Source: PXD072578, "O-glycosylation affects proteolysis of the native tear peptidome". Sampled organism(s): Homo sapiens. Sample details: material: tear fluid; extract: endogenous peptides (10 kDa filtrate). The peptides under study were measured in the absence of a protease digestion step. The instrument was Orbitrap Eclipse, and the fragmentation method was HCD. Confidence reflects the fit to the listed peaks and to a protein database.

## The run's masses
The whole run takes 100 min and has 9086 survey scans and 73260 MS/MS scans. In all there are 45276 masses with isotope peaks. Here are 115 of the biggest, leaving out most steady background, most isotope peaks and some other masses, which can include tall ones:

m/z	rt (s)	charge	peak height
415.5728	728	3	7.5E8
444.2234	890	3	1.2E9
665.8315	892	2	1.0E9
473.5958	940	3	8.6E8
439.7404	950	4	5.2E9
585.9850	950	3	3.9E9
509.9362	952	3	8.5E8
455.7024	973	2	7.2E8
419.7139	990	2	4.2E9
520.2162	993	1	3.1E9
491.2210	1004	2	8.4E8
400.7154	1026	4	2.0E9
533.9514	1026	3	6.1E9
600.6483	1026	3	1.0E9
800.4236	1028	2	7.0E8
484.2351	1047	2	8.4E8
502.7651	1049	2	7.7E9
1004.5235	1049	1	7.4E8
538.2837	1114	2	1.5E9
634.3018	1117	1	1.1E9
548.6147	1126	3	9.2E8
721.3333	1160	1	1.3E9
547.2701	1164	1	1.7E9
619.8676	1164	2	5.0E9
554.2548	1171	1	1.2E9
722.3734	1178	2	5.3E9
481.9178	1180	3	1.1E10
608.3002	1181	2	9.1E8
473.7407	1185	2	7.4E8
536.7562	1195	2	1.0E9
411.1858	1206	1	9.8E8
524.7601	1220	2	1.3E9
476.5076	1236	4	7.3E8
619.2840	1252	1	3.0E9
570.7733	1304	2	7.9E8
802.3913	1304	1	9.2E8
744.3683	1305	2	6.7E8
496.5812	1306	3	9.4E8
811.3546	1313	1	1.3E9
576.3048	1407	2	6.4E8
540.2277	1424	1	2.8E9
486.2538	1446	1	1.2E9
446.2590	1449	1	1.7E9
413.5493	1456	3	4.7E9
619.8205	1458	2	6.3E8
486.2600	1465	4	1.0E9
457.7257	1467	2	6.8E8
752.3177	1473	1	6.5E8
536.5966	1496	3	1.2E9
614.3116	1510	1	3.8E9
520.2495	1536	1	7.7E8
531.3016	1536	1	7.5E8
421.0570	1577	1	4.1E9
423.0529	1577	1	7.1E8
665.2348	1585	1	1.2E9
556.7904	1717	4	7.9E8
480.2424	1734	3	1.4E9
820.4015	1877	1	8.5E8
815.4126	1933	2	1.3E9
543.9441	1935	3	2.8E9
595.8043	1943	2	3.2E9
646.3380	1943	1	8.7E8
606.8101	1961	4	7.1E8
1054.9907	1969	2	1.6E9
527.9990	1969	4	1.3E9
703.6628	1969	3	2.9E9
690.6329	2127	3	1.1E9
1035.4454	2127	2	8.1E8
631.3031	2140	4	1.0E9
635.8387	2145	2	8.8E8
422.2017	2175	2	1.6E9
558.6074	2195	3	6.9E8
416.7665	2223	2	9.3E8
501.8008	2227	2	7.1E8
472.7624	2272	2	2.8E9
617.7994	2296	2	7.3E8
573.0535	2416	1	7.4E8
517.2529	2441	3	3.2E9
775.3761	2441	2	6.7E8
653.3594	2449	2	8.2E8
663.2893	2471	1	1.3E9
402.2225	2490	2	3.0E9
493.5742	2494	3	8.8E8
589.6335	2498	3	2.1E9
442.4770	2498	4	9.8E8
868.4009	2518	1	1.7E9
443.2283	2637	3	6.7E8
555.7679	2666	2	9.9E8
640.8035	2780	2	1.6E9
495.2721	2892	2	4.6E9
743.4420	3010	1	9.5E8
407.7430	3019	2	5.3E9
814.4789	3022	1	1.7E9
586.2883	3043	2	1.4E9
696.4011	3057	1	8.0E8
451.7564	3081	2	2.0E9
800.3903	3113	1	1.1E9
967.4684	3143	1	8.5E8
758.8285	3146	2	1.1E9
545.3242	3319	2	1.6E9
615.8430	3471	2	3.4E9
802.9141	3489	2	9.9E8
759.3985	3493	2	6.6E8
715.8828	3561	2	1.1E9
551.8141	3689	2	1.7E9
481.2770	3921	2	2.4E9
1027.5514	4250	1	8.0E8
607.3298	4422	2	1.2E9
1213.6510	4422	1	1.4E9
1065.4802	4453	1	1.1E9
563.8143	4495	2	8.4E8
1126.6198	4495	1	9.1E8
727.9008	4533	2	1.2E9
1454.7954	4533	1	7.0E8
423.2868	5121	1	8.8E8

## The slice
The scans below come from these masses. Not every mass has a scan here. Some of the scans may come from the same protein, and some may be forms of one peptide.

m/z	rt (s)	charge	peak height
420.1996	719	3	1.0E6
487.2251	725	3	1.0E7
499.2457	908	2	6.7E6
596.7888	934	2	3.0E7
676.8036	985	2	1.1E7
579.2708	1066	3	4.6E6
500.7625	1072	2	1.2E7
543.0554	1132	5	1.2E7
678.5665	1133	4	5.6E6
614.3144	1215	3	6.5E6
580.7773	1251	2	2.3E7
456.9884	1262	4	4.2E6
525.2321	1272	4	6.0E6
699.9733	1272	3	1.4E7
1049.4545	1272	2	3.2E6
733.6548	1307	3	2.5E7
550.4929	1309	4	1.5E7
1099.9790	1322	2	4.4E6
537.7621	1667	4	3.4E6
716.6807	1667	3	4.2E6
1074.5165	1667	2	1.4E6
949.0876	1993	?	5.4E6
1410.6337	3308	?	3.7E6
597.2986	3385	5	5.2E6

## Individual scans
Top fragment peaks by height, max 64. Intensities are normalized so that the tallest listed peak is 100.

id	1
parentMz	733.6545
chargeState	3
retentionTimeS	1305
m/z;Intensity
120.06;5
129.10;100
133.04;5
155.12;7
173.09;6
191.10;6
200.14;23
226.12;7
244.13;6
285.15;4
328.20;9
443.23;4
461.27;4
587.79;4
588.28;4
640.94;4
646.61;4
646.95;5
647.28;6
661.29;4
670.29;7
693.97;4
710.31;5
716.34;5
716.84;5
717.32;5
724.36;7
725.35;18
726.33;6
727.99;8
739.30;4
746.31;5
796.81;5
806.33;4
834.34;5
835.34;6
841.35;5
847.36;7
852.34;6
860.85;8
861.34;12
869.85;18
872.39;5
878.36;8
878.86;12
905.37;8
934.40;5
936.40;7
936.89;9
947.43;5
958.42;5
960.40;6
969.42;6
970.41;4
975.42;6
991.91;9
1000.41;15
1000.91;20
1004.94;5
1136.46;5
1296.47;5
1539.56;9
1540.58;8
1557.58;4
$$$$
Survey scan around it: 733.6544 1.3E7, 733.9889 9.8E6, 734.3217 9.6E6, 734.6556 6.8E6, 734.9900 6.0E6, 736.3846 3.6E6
Peak identities:
m/z 120.06: y1
m/z 191.10: y2
m/z 461.27: y5
m/z 878.86: y15++
m/z 936.40: y16++
m/z 1000.41: y17++
m/z 200.14: b2
m/z 328.20: b3
m/z 443.23: b4
m/z 587.79: b10++
m/z 869.85: b14++
m/z 969.42: b16++
m/z 1004.94: b17++
m/z 173.09: y2-H2O
m/z 244.13: y3-H2O
m/z 847.36: y8-H2O
m/z 991.91: y17-NH3++
m/z 860.85: b14-H2O++
m/z 861.34: b14-NH3++
m/z 960.40: b16-H2O++
m/z 727.99: precursor-NH3+++
m/z 133.04: C(cam) immonium
m/z 1000.91: y17++ iso1
Top hit: AKQDSC[Carbamidomethyl]RSQLC[Carbamidomethyl]EC[Carbamidomethyl]DKAAAT (probable, 90%)

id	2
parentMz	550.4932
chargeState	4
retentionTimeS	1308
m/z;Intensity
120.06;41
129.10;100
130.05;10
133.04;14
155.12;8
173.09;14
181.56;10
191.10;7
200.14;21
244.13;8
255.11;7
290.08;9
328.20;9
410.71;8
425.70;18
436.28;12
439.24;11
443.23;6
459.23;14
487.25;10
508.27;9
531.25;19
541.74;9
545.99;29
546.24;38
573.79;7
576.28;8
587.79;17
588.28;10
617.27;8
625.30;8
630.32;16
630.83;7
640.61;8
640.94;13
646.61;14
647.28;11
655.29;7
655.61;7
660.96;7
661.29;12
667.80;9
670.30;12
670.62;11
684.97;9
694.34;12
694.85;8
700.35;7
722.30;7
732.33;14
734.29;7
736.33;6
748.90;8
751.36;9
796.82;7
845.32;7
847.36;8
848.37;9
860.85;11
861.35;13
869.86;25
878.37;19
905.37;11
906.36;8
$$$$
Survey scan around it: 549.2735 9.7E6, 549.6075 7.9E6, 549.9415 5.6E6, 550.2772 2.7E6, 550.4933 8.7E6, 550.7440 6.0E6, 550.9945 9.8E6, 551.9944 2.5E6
The same neutral mass as scan 1, in a different charge state and at about the same time. Shared peaks include that scan's b2, b3, b4, b10++, b14++, y1 and y2.
Peak identities:
m/z 120.06: y1
m/z 191.10: y2
m/z 736.33: y7
m/z 200.14: b2
m/z 328.20: b3
m/z 443.23: b4
m/z 531.25: b9++
m/z 587.79: b10++
m/z 667.80: b11++
m/z 732.33: b12++
m/z 869.86: b14++
m/z 646.61: b16+++
m/z 670.30: b17+++
m/z 173.09: y2-H2O
m/z 244.13: y3-H2O
m/z 847.36: y8-H2O
m/z 860.85: b14-H2O++
m/z 861.35: b14-NH3++
m/z 545.99: precursor-H2O++++
m/z 546.24: precursor-NH3++++
Top hit: AKQDSC[Carbamidomethyl]RSQLC[Carbamidomethyl]EC[Carbamidomethyl]DKAAAT (secure, 99%)

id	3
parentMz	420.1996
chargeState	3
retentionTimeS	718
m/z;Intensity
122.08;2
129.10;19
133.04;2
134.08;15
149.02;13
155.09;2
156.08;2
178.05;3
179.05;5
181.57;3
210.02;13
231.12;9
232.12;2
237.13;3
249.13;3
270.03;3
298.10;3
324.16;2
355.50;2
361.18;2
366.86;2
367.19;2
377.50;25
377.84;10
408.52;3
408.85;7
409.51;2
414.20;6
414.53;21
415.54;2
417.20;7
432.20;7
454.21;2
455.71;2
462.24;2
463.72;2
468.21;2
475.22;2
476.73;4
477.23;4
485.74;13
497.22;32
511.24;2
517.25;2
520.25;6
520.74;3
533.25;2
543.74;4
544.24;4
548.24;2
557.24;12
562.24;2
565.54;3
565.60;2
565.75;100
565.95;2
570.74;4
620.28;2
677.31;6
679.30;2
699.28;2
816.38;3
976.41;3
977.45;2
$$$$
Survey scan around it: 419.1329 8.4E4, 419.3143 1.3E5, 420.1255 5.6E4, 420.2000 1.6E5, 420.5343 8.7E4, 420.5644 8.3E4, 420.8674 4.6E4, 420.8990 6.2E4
Peak identities:
m/z 179.05: y1
m/z 432.20: y3
m/z 533.25: y4
m/z 620.28: y5
m/z 677.31: y6
m/z 417.20: y7++
m/z 497.22: y8++
m/z 565.75: y9++
m/z 377.50: y9+++
m/z 414.20: b7++
m/z 816.38: y7-NH3
m/z 976.41: y8-NH3
m/z 557.24: y9-NH3++
m/z 249.13: b2-NH3
m/z 454.21: b8-NH3++
m/z 414.53: precursor-NH3+++
m/z 298.10: HC[Carbamidomethyl] internal
m/z 133.04: C(cam) immonium
Top hit: KHC[Carbamidomethyl]RGSTPRC[Carbamidomethyl] (secure, 99%)

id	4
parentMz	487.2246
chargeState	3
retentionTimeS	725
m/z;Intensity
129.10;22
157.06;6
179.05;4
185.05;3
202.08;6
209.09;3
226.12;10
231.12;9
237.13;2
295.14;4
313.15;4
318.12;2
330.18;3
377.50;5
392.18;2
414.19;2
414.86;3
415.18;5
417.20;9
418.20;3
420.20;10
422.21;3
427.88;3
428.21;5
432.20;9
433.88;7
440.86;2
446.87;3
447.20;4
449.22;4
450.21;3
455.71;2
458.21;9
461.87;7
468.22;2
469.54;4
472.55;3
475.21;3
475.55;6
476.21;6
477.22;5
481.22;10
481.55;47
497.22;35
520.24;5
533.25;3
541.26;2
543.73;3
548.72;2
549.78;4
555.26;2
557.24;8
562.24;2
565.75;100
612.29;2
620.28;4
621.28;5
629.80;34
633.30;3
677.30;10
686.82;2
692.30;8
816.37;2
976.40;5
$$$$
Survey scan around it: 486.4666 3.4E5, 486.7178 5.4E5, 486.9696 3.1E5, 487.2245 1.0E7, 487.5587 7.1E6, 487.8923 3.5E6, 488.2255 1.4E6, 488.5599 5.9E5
Against scan 3, this peptide measures about 201.08 Da heavier. Shared peaks include that scan's y3, y4, y5, y6, y7++, y8++, y9++ and y9+++.
Peak identities:
m/z 179.05: y1
m/z 432.20: y3
m/z 533.25: y4
m/z 620.28: y5
m/z 677.30: y6
m/z 417.20: y7++
m/z 497.22: y8++
m/z 565.75: y9++
m/z 377.50: y9+++
m/z 629.80: y10++
m/z 420.20: y10+++
m/z 686.82: y11++
m/z 458.21: y11+++
m/z 202.08: b2
m/z 330.18: b3
m/z 392.18: b6++
m/z 318.12: y2-NH3
m/z 414.19: y3-H2O
m/z 415.18: y3-NH3
m/z 816.37: y7-NH3
m/z 976.40: y8-NH3
m/z 557.24: y9-NH3++
m/z 621.28: y10-NH3++
m/z 185.05: b2-NH3
m/z 313.15: b3-NH3
m/z 449.22: b4-H2O
m/z 450.21: b4-NH3
m/z 481.22: precursor-H2O+++
m/z 481.55: precursor-NH3+++
Top hit: SNKHC[Carbamidomethyl]RGSTPRC[Carbamidomethyl] (secure, 99%)

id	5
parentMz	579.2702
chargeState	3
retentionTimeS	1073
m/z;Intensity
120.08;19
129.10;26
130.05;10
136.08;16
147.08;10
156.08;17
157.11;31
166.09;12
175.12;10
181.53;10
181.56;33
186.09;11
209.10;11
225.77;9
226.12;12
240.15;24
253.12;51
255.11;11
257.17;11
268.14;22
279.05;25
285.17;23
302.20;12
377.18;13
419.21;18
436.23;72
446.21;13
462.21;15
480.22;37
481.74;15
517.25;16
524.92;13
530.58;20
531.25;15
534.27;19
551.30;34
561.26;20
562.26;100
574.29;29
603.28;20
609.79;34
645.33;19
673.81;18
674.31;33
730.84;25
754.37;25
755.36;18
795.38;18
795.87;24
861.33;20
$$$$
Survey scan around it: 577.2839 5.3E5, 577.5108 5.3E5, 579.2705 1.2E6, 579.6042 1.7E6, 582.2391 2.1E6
Peak identities:
m/z 147.08: y2
m/z 754.37: b7
m/z 481.74: b9++
m/z 517.25: b10++
m/z 609.79: b12++
m/z 645.33: b13++
m/z 730.84: b15++
m/z 795.38: b16++
m/z 120.08: F immonium
Top hit: RFGQGAHHAAGQAGNEAG (probable, 90%)

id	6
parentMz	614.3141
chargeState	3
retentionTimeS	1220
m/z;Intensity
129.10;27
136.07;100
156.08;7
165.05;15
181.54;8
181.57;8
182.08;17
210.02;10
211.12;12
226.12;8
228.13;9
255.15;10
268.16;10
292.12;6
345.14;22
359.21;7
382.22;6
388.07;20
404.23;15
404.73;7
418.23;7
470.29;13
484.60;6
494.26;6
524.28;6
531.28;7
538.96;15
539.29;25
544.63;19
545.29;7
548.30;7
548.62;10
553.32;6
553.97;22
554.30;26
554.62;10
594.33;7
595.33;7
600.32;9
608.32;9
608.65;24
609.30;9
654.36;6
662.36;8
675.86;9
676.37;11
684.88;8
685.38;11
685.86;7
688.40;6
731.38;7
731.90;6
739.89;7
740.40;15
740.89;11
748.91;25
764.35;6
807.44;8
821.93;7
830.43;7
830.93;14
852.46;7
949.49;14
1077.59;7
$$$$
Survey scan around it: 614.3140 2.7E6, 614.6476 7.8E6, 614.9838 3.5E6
Peak identities:
m/z 182.08: y1
m/z 345.14: y2
m/z 764.35: y5
m/z 470.29: b4
m/z 418.23: b7++
m/z 949.49: b8
m/z 1077.59: b9
m/z 539.29: b9++
m/z 684.88: b11++
m/z 748.91: b12++
m/z 830.43: b13++
m/z 211.12: b2-NH3
m/z 553.32: b5-H2O
m/z 554.30: b5-NH3
m/z 654.36: b6-H2O
m/z 594.33: b10-H2O++
m/z 675.86: b11-H2O++
m/z 676.37: b11-NH3++
m/z 739.89: b12-H2O++
m/z 740.40: b12-NH3++
m/z 821.93: b13-NH3++
m/z 608.32: precursor-H2O+++
m/z 608.65: precursor-NH3+++
m/z 494.26: KTTY internal
m/z 136.07: Y immonium
m/z 685.38: b11++ iso1
m/z 830.93: b13++ iso1
Top hit: ARNKTTYNKKYQYY (secure, 99%)

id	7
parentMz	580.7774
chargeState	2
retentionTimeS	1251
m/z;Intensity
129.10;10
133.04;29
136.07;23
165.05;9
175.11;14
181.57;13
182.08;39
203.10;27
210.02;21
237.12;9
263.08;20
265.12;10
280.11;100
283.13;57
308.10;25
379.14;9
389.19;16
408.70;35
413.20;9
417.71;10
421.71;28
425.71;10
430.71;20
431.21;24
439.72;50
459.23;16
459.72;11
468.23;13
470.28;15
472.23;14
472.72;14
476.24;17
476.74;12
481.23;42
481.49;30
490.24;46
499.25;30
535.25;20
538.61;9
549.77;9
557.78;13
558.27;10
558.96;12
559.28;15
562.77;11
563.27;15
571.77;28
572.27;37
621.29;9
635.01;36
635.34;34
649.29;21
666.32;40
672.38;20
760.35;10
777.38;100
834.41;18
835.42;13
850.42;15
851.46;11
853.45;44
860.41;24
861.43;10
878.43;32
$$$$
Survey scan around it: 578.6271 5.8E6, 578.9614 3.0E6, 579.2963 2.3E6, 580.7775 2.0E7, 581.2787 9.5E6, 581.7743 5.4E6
Peak identities:
m/z 182.08: y1
m/z 283.13: y2
m/z 853.45: y7
m/z 308.10: b2
m/z 379.14: b3
m/z 535.25: b4
m/z 649.29: b5
m/z 777.38: b6
m/z 389.19: b6++
m/z 878.43: b7
m/z 439.72: b7++
m/z 490.24: b8++
m/z 265.12: y2-H2O
m/z 760.35: b6-NH3
m/z 860.41: b7-H2O
m/z 430.71: b7-H2O++
m/z 481.23: b8-H2O++
m/z 133.04: a1
m/z 280.11: a2
m/z 621.29: a5
m/z 571.77: precursor-H2O++
m/z 572.27: precursor-NH3++
m/z 175.11: TT-CO internal
m/z 203.10: TT internal
m/z 470.28: ARNK internal
m/z 136.07: Y immonium
Top hit: C[Carbamidomethyl]FARNKTTY (secure, 99%)

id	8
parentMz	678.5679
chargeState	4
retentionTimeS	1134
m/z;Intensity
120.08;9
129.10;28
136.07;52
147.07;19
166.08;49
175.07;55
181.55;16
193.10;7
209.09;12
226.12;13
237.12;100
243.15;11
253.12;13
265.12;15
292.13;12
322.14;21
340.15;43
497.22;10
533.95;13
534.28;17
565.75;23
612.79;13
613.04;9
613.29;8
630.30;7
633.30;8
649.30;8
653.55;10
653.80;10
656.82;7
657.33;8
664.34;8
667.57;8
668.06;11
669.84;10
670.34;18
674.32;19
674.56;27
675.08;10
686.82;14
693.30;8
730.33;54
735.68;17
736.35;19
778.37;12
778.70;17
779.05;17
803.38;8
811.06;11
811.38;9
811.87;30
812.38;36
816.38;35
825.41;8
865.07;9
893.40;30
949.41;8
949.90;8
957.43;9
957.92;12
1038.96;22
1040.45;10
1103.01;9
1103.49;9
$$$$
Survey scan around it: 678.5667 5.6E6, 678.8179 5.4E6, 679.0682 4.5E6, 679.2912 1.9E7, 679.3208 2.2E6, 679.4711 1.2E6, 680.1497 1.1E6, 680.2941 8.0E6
Against scan 4, this peptide measures about 1251.59 Da heavier. Shared peaks include that scan's y8++, y9++ and y11++.
Peak identities:
m/z 497.22: y8++
m/z 565.75: y9++
m/z 686.82: y11++
m/z 730.33: y12++
m/z 811.87: y13++
m/z 893.40: y14++
m/z 957.43: y15++
m/z 1038.96: y16++
m/z 1103.01: y17++
m/z 735.68: y17+++
m/z 778.37: y18+++
m/z 816.38: y19+++
m/z 265.12: b2
m/z 237.12: a2
m/z 674.32: precursor-NH3++++
m/z 136.07: Y immonium
m/z 812.38: y13++ iso1
Top hit: TYNKKYQYYSNKHC[Carbamidomethyl]RGSTPRC[Carbamidomethyl] (secure, 99%)

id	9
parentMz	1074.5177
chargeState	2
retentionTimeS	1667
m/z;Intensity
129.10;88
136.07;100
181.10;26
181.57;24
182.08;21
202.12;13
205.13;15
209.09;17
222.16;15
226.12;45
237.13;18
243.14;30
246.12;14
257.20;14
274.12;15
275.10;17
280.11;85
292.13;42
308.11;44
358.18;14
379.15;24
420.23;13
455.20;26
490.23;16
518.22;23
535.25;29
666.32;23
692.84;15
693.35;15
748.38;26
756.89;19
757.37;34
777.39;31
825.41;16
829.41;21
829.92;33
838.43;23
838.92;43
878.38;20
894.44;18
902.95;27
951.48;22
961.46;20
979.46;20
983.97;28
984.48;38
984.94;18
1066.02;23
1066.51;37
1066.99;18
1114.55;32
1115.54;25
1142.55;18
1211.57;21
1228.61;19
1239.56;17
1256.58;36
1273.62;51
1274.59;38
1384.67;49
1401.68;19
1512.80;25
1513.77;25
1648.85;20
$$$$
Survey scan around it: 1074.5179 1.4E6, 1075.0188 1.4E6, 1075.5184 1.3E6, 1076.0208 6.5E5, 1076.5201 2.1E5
Against scan 6, this peptide measures about 307.10 Da heavier. The peaks in common include that scan's y1. Moved by the same mass, divided by the ion's charge: scan 6's b4 to 777.39 (b6 here), b8 to 1256.58 (b10 here), b9 to 1384.67 (b11 here), b9++ to 692.84 (b11++ here), b11++ to 838.43 (b13++ here).
Peak identities:
m/z 182.08: y1
m/z 308.11: b2
m/z 379.15: b3
m/z 535.25: b4
m/z 777.39: b6
m/z 979.46: b8
m/z 1142.55: b9
m/z 1256.58: b10
m/z 1384.67: b11
m/z 692.84: b11++
m/z 1512.80: b12
m/z 756.89: b12++
m/z 838.43: b13++
m/z 983.97: b15++
m/z 455.20: y3-H2O
m/z 518.22: b4-NH3
m/z 961.46: b8-H2O
m/z 1239.56: b10-NH3
m/z 748.38: b12-NH3++
m/z 829.41: b13-H2O++
m/z 829.92: b13-NH3++
m/z 280.11: a2
m/z 951.48: a8
m/z 1066.02: precursor-NH3++
m/z 243.14: NK internal
m/z 257.20: KK internal
m/z 292.13: YQ internal
m/z 136.07: Y immonium
m/z 693.35: b11++ iso1
m/z 984.48: b15++ iso1
Top hit: C[Carbamidomethyl]FARNKTTYNKKYQYY (secure, 99%)

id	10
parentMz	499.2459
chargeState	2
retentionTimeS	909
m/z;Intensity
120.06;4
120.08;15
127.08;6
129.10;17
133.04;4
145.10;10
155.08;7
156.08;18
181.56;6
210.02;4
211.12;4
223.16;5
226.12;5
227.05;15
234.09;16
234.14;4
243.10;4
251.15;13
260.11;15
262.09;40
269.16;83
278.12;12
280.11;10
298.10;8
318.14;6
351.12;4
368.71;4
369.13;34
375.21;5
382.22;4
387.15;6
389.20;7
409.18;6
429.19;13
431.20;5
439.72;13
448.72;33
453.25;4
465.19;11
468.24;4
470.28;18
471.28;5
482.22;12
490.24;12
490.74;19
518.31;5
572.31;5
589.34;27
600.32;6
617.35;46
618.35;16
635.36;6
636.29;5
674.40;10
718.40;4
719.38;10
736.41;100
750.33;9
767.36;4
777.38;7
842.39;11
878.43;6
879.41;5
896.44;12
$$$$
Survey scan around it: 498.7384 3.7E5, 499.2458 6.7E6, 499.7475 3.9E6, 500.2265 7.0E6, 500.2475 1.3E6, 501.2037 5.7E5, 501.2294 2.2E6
Peak identities:
m/z 120.06: y1
m/z 518.31: y4
m/z 589.34: y5
m/z 736.41: y6
m/z 368.71: y6++
m/z 896.44: y7
m/z 448.72: y7++
m/z 262.09: b2
m/z 636.29: b5
m/z 750.33: b6
m/z 878.43: b7
m/z 439.72: b7++
m/z 572.31: y5-NH3
m/z 718.40: y6-H2O
m/z 719.38: y6-NH3
m/z 879.41: y7-NH3
m/z 431.20: b7-NH3++
m/z 234.09: a2
m/z 490.24: precursor-H2O++
m/z 490.74: precursor-NH3++
m/z 375.21: FAR internal
m/z 470.28: ARNK internal
m/z 120.08: F immonium
m/z 133.04: C(cam) immonium
Top hit: TC[Carbamidomethyl]FARNKT (secure, 99%)

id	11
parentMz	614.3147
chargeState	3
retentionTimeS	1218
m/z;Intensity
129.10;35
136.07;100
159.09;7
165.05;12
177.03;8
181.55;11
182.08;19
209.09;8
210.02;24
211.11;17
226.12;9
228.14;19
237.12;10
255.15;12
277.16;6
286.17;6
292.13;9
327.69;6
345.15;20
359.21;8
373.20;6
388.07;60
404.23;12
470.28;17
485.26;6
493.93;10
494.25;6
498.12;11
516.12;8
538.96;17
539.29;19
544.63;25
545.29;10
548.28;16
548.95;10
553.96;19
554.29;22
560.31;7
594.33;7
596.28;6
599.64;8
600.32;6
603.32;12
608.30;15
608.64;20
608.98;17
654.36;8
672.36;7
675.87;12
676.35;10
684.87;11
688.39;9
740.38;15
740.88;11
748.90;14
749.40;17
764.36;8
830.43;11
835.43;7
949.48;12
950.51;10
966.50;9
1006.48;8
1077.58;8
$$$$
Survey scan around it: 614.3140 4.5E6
The same precursor as scan 6 and at about the same time. The peaks in common include scan 6's b9, b9++, b11++, b12++, b13++, y1, y2 and y5.
Peak identities:
m/z 182.08: y1
m/z 345.15: y2
m/z 764.36: y5
m/z 1006.48: y7
m/z 470.28: b4
m/z 286.17: b5++
m/z 672.36: b6
m/z 835.43: b7
m/z 949.48: b8
m/z 1077.58: b9
m/z 539.29: b9++
m/z 684.87: b11++
m/z 748.90: b12++
m/z 830.43: b13++
m/z 211.11: b2-NH3
m/z 277.16: b5-H2O++
m/z 654.36: b6-H2O
m/z 327.69: b6-H2O++
m/z 594.33: b10-H2O++
m/z 675.87: b11-H2O++
m/z 676.35: b11-NH3++
m/z 740.38: b12-NH3++
m/z 608.30: precursor-H2O+++
m/z 608.64: precursor-NH3+++
m/z 136.07: Y immonium
m/z 749.40: b12++ iso1
Top hit: ARNKTTYNKKYQYY (secure, 99%)

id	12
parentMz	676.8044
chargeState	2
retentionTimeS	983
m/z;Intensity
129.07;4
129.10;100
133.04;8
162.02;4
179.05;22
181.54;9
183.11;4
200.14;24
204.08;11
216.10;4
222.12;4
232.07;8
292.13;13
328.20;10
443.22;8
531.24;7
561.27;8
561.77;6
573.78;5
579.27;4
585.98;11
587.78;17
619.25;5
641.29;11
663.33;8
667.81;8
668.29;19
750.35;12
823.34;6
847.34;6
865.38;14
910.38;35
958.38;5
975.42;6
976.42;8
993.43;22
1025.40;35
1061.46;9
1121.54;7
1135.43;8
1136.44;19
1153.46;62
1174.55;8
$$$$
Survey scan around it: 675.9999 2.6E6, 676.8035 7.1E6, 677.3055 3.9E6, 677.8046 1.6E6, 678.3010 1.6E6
Against scan 1, the neutral mass is about 846.35 Da lighter. The peaks in common include scan 1's b2, b3, b4 and b10++.
Peak identities:
m/z 179.05: y1
m/z 292.13: y2
m/z 663.33: y5
m/z 823.34: y6
m/z 910.38: y7
m/z 1025.40: y8
m/z 1153.46: y9
m/z 641.29: y10++
m/z 200.14: b2
m/z 328.20: b3
m/z 443.22: b4
m/z 1061.46: b9
m/z 531.24: b9++
m/z 1174.55: b10
m/z 587.78: b10++
m/z 1135.43: y9-H2O
m/z 1136.44: y9-NH3
m/z 183.11: b2-NH3
m/z 579.27: b10-NH3++
m/z 667.81: precursor-H2O++
m/z 668.29: precursor-NH3++
m/z 216.10: SQ internal
m/z 133.04: C(cam) immonium
Top hit: AKQDSC[Carbamidomethyl]RSQLC[Carbamidomethyl] (secure, 99%)

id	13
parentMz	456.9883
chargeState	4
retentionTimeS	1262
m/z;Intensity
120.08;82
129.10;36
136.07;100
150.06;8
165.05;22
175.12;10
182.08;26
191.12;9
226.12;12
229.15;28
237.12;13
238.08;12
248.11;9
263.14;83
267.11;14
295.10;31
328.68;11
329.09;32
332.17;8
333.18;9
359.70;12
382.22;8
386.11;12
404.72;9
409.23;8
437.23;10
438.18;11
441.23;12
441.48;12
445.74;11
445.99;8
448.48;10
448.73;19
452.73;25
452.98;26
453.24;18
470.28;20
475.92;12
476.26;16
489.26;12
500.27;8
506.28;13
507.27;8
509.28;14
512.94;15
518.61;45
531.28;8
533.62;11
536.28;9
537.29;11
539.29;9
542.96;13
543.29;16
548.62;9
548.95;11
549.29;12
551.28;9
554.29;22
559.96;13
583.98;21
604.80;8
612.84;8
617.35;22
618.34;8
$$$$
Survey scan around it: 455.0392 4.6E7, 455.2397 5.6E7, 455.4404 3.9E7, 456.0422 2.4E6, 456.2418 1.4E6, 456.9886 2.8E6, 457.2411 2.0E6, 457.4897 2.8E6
Peak identities:
m/z 182.08: y1
m/z 604.80: y9++
m/z 536.28: y12+++
m/z 559.96: y13+++
m/z 489.26: b4
m/z 617.35: b5
m/z 359.70: b6++
m/z 612.84: b10++
m/z 548.62: b13+++
m/z 191.12: a2
m/z 452.73: precursor-NH3++++
m/z 120.08: F immonium
m/z 136.07: Y immonium
m/z 452.98: precursor-NH3++++ iso1
m/z 548.95: b13+++ iso1
m/z 549.29: b13+++ iso2
Top hit: FARNKTTYNKKYQY (secure, 99%)

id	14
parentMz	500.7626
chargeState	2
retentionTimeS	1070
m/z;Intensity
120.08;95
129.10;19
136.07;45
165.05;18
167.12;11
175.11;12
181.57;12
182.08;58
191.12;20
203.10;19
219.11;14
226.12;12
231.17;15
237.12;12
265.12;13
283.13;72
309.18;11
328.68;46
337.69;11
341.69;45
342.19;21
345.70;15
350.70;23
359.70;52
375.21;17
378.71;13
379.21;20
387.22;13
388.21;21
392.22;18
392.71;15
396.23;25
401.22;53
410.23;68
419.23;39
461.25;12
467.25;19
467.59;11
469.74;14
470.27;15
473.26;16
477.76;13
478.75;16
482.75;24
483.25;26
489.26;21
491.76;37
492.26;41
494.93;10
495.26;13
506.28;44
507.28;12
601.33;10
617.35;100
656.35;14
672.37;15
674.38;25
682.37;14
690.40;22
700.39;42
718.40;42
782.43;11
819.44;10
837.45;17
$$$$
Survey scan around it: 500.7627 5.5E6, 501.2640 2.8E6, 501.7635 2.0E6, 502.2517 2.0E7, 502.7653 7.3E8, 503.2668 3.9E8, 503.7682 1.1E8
Compared with scan 7, this peptide measures about 160.03 Da lighter. Shared peaks include scan 7's y1 and y2. Moved by the same mass, divided by the ion's charge: that scan's b3 to 219.11 (b2 here), b4 to 375.21 (b3 here), b5 to 489.26 (b4 here), b6 to 617.35 (b5 here), b6++ to 309.18 (b5++ here).
Peak identities:
m/z 182.08: y1
m/z 283.13: y2
m/z 219.11: b2
m/z 375.21: b3
m/z 489.26: b4
m/z 617.35: b5
m/z 309.18: b5++
m/z 718.40: b6
m/z 359.70: b6++
m/z 819.44: b7
m/z 410.23: b7++
m/z 265.12: y2-H2O
m/z 700.39: b6-H2O
m/z 350.70: b6-H2O++
m/z 401.22: b7-H2O++
m/z 191.12: a2
m/z 690.40: a6
m/z 491.76: precursor-H2O++
m/z 175.11: TT-CO internal
m/z 203.10: TT internal
m/z 342.19: ARN internal
m/z 120.08: F immonium
m/z 136.07: Y immonium
m/z 492.26: precursor-H2O++ iso1
Top hit: FARNKTTY (secure, 99%)

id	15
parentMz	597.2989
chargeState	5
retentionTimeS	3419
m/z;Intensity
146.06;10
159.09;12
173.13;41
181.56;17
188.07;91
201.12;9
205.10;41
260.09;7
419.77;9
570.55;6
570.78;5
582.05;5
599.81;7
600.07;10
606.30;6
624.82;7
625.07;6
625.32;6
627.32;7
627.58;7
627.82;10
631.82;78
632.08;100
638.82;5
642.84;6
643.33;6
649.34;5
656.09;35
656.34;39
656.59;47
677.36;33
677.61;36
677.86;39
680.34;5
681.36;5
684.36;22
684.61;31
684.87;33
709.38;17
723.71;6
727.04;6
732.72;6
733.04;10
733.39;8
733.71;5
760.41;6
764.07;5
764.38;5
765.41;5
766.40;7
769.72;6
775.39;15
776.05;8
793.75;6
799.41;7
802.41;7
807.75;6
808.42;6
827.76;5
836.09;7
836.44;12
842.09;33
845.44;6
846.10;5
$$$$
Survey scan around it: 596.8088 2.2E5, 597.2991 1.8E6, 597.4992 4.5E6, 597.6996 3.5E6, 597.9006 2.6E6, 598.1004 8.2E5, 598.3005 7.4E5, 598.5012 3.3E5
Peak identities: none
Top hit: unassigned

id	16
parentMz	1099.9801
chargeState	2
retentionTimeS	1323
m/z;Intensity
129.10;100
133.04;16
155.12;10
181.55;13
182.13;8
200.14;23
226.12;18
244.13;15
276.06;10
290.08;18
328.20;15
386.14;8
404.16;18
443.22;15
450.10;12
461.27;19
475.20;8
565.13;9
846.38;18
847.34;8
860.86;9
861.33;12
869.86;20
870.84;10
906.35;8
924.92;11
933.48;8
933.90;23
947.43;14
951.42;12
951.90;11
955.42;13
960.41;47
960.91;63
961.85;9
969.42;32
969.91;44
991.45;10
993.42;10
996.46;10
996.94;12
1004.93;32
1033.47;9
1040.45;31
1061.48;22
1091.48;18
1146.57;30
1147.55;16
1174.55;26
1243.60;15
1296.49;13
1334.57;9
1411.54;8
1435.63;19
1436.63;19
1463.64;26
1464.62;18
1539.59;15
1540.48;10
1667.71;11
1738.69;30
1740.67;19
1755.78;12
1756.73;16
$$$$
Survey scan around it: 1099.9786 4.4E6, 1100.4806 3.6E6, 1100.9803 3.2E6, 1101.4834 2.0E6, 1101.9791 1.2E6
The same neutral mass as scan 2, at another charge and at about the same time. Recurring here: scan 2's b2, b3, b4 and b14++.
Peak identities:
m/z 461.27: y5
m/z 1756.73: y15
m/z 200.14: b2
m/z 328.20: b3
m/z 443.22: b4
m/z 846.38: b7
m/z 1061.48: b9
m/z 1174.55: b10
m/z 1463.64: b12
m/z 1738.69: b14
m/z 869.86: b14++
m/z 933.90: b15++
m/z 969.42: b16++
m/z 1004.93: b17++
m/z 1040.45: b18++
m/z 244.13: y3-H2O
m/z 182.13: b2-H2O
m/z 860.86: b14-H2O++
m/z 861.33: b14-NH3++
m/z 960.41: b16-H2O++
m/z 960.91: b16-NH3++
m/z 1146.57: a10
m/z 1435.63: a12
m/z 1091.48: precursor-NH3++
m/z 276.06: C[Carbamidomethyl]D internal
m/z 290.08: C[Carbamidomethyl]E internal
m/z 475.20: C[Carbamidomethyl]DKA internal
m/z 133.04: C(cam) immonium
m/z 1436.63: a12 iso1
Top hit: AKQDSC[Carbamidomethyl]RSQLC[Carbamidomethyl]EC[Carbamidomethyl]DKAAAT (secure, 99%)

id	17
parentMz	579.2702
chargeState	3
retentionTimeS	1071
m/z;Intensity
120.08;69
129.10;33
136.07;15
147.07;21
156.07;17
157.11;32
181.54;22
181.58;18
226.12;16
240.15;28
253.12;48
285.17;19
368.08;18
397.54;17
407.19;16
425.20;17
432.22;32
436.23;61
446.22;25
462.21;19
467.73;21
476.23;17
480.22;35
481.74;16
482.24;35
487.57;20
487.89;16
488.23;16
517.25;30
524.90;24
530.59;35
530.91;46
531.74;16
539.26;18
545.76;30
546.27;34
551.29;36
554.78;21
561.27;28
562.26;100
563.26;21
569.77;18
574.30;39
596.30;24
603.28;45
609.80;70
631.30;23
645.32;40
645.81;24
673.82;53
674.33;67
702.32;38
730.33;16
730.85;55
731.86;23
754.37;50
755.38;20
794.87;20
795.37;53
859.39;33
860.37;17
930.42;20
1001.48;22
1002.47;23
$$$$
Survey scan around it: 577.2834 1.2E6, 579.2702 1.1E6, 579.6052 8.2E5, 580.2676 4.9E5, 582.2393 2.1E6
The same precursor as scan 5 and at about the same time. Recurring here: scan 5's b7, b9++, b10++, b12++, b13++, b15++, b16++ and y2.
Peak identities:
m/z 147.07: y2
m/z 546.27: b5
m/z 754.37: b7
m/z 446.22: b8++
m/z 481.74: b9++
m/z 517.25: b10++
m/z 545.76: b11++
m/z 609.80: b12++
m/z 645.32: b13++
m/z 673.82: b14++
m/z 730.85: b15++
m/z 795.37: b16++
m/z 120.08: F immonium
m/z 674.33: b14++ iso1
Top hit: RFGQGAHHAAGQAGNEAG (uncertain, 60%); or FGQGAHHAAGQAGNEAGR (uncertain, 40%)
Another sequence also explains some of the peaks.

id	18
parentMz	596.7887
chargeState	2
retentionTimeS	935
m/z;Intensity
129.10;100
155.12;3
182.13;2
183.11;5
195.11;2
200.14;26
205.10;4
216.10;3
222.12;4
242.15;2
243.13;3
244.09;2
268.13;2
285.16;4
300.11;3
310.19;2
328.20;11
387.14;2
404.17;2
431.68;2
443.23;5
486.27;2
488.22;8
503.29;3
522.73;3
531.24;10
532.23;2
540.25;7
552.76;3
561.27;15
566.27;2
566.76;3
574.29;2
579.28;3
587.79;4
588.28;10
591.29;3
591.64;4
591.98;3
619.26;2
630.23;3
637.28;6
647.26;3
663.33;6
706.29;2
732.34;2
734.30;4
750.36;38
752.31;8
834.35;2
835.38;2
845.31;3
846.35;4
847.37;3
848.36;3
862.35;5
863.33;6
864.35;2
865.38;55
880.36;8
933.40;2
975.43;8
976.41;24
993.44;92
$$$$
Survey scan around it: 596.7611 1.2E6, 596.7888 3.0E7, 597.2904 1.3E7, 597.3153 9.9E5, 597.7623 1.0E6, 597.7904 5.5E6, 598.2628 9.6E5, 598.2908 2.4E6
Relative to scan 12, the neutral mass is about 160.03 Da lighter. The peaks in common include that scan's b2, b3, b4 and b9++. Moved by the same mass: scan 12's y5 to 503.29 (y4 here), y6 to 663.33 (y5 here), y7 to 750.36 (y6 here), y8 to 865.38 (y7 here), y9 to 993.44 (y8 here).
Peak identities:
m/z 503.29: y4
m/z 663.33: y5
m/z 750.36: y6
m/z 865.38: y7
m/z 993.44: y8
m/z 561.27: y9++
m/z 200.14: b2
m/z 328.20: b3
m/z 443.23: b4
m/z 531.24: b9++
m/z 242.15: y2-H2O
m/z 243.13: y2-NH3
m/z 486.27: y4-NH3
m/z 732.34: y6-H2O
m/z 847.37: y7-H2O
m/z 848.36: y7-NH3
m/z 975.43: y8-H2O
m/z 976.41: y8-NH3
m/z 488.22: y8-H2O++
m/z 552.76: y9-NH3++
m/z 182.13: b2-H2O
m/z 183.11: b2-NH3
m/z 310.19: b3-H2O
m/z 522.73: b9-NH3++
m/z 587.79: precursor-H2O++
m/z 588.28: precursor-NH3++
m/z 216.10: SQ internal
m/z 244.09: QD internal
m/z 404.17: SC[Carbamidomethyl]R internal
Top hit: AKQDSC[Carbamidomethyl]RSQL (secure, 99%)

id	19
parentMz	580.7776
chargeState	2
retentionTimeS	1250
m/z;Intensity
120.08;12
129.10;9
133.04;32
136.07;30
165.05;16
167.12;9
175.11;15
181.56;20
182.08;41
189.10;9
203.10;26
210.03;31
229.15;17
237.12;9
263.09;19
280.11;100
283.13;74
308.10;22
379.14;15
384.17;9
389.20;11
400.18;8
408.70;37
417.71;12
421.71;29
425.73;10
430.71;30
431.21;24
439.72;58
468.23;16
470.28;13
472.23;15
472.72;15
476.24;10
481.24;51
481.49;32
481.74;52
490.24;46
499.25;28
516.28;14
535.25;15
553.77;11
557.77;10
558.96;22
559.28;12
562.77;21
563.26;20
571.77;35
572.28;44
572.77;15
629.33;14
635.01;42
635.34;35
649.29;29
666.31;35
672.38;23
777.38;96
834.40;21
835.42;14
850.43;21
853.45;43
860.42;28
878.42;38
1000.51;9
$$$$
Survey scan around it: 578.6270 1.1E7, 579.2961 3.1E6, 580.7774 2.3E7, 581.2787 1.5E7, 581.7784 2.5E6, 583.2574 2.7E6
The same precursor as scan 7 and at about the same time. Shared peaks include that scan's b6, b6++, b7, b7++, b8++, y1, y2 and y7.
Peak identities:
m/z 182.08: y1
m/z 283.13: y2
m/z 384.17: y3
m/z 853.45: y7
m/z 1000.51: y8
m/z 308.10: b2
m/z 379.14: b3
m/z 535.25: b4
m/z 649.29: b5
m/z 777.38: b6
m/z 389.20: b6++
m/z 878.42: b7
m/z 439.72: b7++
m/z 490.24: b8++
m/z 860.42: b7-H2O
m/z 430.71: b7-H2O++
m/z 431.21: b7-NH3++
m/z 481.24: b8-H2O++
m/z 481.74: b8-NH3++
m/z 133.04: a1
m/z 280.11: a2
m/z 850.43: a7
m/z 571.77: precursor-H2O++
m/z 175.11: TT-CO internal
m/z 203.10: TT internal
m/z 470.28: ARNK internal
m/z 120.08: F immonium
m/z 136.07: Y immonium
m/z 572.28: precursor-H2O++ iso1
Top hit: C[Carbamidomethyl]FARNKTTY (secure, 99%)

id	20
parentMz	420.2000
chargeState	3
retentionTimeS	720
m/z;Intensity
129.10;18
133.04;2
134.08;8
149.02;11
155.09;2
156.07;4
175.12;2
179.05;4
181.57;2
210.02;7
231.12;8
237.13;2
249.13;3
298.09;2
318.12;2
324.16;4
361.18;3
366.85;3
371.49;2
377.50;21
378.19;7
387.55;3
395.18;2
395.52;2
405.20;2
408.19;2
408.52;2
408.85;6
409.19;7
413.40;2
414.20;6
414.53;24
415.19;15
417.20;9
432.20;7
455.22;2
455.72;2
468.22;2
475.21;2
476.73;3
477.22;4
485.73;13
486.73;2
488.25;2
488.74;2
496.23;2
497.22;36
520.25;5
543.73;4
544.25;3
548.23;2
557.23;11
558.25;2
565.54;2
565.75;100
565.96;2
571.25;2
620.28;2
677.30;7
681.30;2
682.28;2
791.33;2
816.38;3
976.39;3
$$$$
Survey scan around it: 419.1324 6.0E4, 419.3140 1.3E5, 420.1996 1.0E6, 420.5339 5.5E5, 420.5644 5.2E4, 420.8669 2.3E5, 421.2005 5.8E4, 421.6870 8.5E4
The same precursor as scan 3 and at about the same time. Shared peaks include scan 3's y1, y3, y5, y6, y7++, y8++, y9++ and y9+++.
Peak identities:
m/z 179.05: y1
m/z 432.20: y3
m/z 620.28: y5
m/z 677.30: y6
m/z 417.20: y7++
m/z 497.22: y8++
m/z 565.75: y9++
m/z 377.50: y9+++
m/z 414.20: b7++
m/z 318.12: y2-NH3
m/z 816.38: y7-NH3
m/z 557.23: y9-NH3++
m/z 249.13: b2-NH3
m/z 414.53: precursor-NH3+++
m/z 133.04: C(cam) immonium
Top hit: KHC[Carbamidomethyl]RGSTPRC[Carbamidomethyl] (secure, 99%)

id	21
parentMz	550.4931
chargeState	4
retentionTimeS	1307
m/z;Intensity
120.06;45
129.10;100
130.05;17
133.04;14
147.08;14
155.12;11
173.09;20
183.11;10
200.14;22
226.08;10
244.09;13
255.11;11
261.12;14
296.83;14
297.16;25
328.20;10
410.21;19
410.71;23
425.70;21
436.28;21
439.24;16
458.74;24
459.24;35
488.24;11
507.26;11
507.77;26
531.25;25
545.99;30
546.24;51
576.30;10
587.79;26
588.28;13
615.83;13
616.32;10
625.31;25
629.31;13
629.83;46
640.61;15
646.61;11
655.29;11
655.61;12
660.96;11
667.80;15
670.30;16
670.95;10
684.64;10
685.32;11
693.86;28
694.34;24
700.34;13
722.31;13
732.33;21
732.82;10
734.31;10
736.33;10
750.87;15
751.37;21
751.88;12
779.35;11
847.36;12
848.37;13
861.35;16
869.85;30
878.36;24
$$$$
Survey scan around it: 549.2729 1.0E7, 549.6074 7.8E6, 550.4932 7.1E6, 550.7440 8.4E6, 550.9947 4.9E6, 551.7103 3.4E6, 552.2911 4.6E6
Same precursor as scan 2 and at about the same time. Recurring here: scan 2's b10++, b11++, b12++, b14++, b16+++, b17+++, y1 and y7.
Peak identities:
m/z 120.06: y1
m/z 576.30: y6
m/z 736.33: y7
m/z 200.14: b2
m/z 328.20: b3
m/z 531.25: b9++
m/z 587.79: b10++
m/z 667.80: b11++
m/z 732.33: b12++
m/z 869.85: b14++
m/z 646.61: b16+++
m/z 670.30: b17+++
m/z 173.09: y2-H2O
m/z 847.36: y8-H2O
m/z 183.11: b2-NH3
m/z 861.35: b14-NH3++
m/z 545.99: precursor-H2O++++
m/z 546.24: precursor-NH3++++
m/z 133.04: C(cam) immonium
m/z 848.37: y8-H2O iso1
Top hit: AKQDSC[Carbamidomethyl]RSQLC[Carbamidomethyl]EC[Carbamidomethyl]DKAAAT (secure, 99%)

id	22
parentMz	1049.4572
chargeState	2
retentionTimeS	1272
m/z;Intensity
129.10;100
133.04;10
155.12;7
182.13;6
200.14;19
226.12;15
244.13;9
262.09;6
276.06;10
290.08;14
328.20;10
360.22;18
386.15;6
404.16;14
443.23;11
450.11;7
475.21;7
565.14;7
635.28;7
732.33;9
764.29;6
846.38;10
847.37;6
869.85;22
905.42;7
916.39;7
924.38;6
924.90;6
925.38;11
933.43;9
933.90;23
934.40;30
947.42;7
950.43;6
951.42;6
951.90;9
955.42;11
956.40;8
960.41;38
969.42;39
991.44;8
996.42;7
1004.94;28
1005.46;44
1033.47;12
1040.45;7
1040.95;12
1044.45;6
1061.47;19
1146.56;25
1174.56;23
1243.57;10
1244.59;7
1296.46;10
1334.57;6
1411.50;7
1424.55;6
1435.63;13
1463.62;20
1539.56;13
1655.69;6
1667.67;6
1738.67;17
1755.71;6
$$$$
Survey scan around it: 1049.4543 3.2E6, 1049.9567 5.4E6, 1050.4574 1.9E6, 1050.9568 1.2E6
Relative to scan 1, the neutral mass is about 101.04 Da lighter. Recurring here: scan 1's b2, b3, b4, b14++, b16++ and b17++. Moved by the same mass: scan 1's y5 to 360.22 (y4 here).
Peak identities:
m/z 360.22: y4
m/z 635.28: y6
m/z 1655.69: y14
m/z 200.14: b2
m/z 328.20: b3
m/z 443.23: b4
m/z 846.38: b7
m/z 933.43: b8
m/z 1061.47: b9
m/z 1174.56: b10
m/z 1334.57: b11
m/z 1463.62: b12
m/z 732.33: b12++
m/z 1738.67: b14
m/z 869.85: b14++
m/z 933.90: b15++
m/z 969.42: b16++
m/z 1004.94: b17++
m/z 182.13: b2-H2O
m/z 916.39: b8-NH3
m/z 1044.45: b9-NH3
m/z 924.90: b15-H2O++
m/z 925.38: b15-NH3++
m/z 960.41: b16-H2O++
m/z 996.42: b17-NH3++
m/z 1033.47: a9
m/z 1146.56: a10
m/z 1040.45: precursor-H2O++
m/z 1040.95: precursor-NH3++
m/z 244.13: DK internal
m/z 262.09: C[Carbamidomethyl]E-CO internal
m/z 276.06: C[Carbamidomethyl]D internal
m/z 290.08: C[Carbamidomethyl]E internal
m/z 404.16: C[Carbamidomethyl]DK internal
m/z 450.11: C[Carbamidomethyl]EC[Carbamidomethyl] internal
m/z 565.14: C[Carbamidomethyl]EC[Carbamidomethyl]D internal
m/z 133.04: C(cam) immonium
m/z 934.40: b15++ iso1
Top hit: AKQDSC[Carbamidomethyl]RSQLC[Carbamidomethyl]EC[Carbamidomethyl]DKAAA (secure, 98%)

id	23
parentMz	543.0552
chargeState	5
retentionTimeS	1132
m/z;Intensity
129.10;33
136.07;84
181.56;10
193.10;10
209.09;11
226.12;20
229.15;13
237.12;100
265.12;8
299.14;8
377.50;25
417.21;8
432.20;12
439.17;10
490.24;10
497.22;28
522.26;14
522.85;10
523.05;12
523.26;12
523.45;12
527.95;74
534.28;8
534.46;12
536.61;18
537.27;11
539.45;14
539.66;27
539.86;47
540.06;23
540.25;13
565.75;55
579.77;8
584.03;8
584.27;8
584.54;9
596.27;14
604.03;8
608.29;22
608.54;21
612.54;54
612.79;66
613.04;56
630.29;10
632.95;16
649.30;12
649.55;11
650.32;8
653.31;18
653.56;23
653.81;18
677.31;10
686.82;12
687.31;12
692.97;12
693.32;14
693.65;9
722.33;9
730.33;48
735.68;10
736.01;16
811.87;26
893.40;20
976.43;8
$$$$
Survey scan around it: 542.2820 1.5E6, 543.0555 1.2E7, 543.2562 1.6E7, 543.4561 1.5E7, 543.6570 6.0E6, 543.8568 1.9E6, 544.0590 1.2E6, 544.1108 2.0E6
The same neutral mass as scan 8, at another charge and at about the same time. The peaks in common include that scan's b2, y8++, y9++, y11++, y12++, y13++, y14++ and y17+++.
Peak identities:
m/z 432.20: y3
m/z 677.31: y6
m/z 417.21: y7++
m/z 497.22: y8++
m/z 565.75: y9++
m/z 377.50: y9+++
m/z 686.82: y11++
m/z 730.33: y12++
m/z 811.87: y13++
m/z 893.40: y14++
m/z 692.97: y16+++
m/z 735.68: y17+++
m/z 265.12: b2
m/z 237.12: a2
m/z 539.45: precursor-H2O^5
m/z 539.66: precursor-NH3^5
m/z 136.07: Y immonium
m/z 539.86: precursor-NH3^5 iso1
m/z 540.06: precursor-NH3^5 iso2
m/z 540.25: precursor-NH3^5 iso3
m/z 736.01: y17+++ iso1
Top hit: TYNKKYQYYSNKHC[Carbamidomethyl]RGSTPRC[Carbamidomethyl] (secure, 99%)

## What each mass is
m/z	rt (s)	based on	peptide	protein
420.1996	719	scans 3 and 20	KHC[Carbamidomethyl]RGSTPRC[Carbamidomethyl]	PLA2G2A
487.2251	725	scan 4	SNKHC[Carbamidomethyl]RGSTPRC[Carbamidomethyl]	PLA2G2A
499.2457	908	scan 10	TC[Carbamidomethyl]FARNKT	PLA2G2A
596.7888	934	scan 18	AKQDSC[Carbamidomethyl]RSQL	PLA2G2A
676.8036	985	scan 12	AKQDSC[Carbamidomethyl]RSQLC[Carbamidomethyl]	PLA2G2A
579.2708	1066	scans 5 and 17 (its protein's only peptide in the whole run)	RFGQGAHHAAGQAGNEAG	SBSN (rests on one peptide)
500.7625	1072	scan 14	FARNKTTY	PLA2G2A
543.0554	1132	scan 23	TYNKKYQYYSNKHC[Carbamidomethyl]RGSTPRC[Carbamidomethyl]	PLA2G2A
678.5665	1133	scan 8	TYNKKYQYYSNKHC[Carbamidomethyl]RGSTPRC[Carbamidomethyl]	PLA2G2A
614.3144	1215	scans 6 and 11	ARNKTTYNKKYQYY	PLA2G2A
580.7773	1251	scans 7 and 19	C[Carbamidomethyl]FARNKTTY	PLA2G2A
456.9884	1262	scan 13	FARNKTTYNKKYQY	PLA2G2A
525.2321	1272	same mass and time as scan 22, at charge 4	AKQDSC[Carbamidomethyl]RSQLC[Carbamidomethyl]EC[Carbamidomethyl]DKAAA	PLA2G2A
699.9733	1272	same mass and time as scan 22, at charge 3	AKQDSC[Carbamidomethyl]RSQLC[Carbamidomethyl]EC[Carbamidomethyl]DKAAA	PLA2G2A
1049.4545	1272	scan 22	AKQDSC[Carbamidomethyl]RSQLC[Carbamidomethyl]EC[Carbamidomethyl]DKAAA	PLA2G2A
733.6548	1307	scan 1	AKQDSC[Carbamidomethyl]RSQLC[Carbamidomethyl]EC[Carbamidomethyl]DKAAAT	PLA2G2A
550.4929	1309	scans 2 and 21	AKQDSC[Carbamidomethyl]RSQLC[Carbamidomethyl]EC[Carbamidomethyl]DKAAAT	PLA2G2A
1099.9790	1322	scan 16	AKQDSC[Carbamidomethyl]RSQLC[Carbamidomethyl]EC[Carbamidomethyl]DKAAAT	PLA2G2A
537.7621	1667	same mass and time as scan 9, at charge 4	C[Carbamidomethyl]FARNKTTYNKKYQYY	PLA2G2A
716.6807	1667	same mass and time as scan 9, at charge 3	C[Carbamidomethyl]FARNKTTYNKKYQYY	PLA2G2A
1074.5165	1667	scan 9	C[Carbamidomethyl]FARNKTTYNKKYQYY	PLA2G2A
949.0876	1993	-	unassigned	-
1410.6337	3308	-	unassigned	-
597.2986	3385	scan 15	unassigned	-

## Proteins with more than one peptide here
- Scans 1, 2, 3, 4, 6, 7, 8, 9, 10, 11, 12, 13, 14, 16, 18, 19, 20, 21, 22 and 23: 13 peptides of Phospholipase A2, membrane associated (PLA2G2A, P14555). These scans cover residues 98-144 of its 144 residues.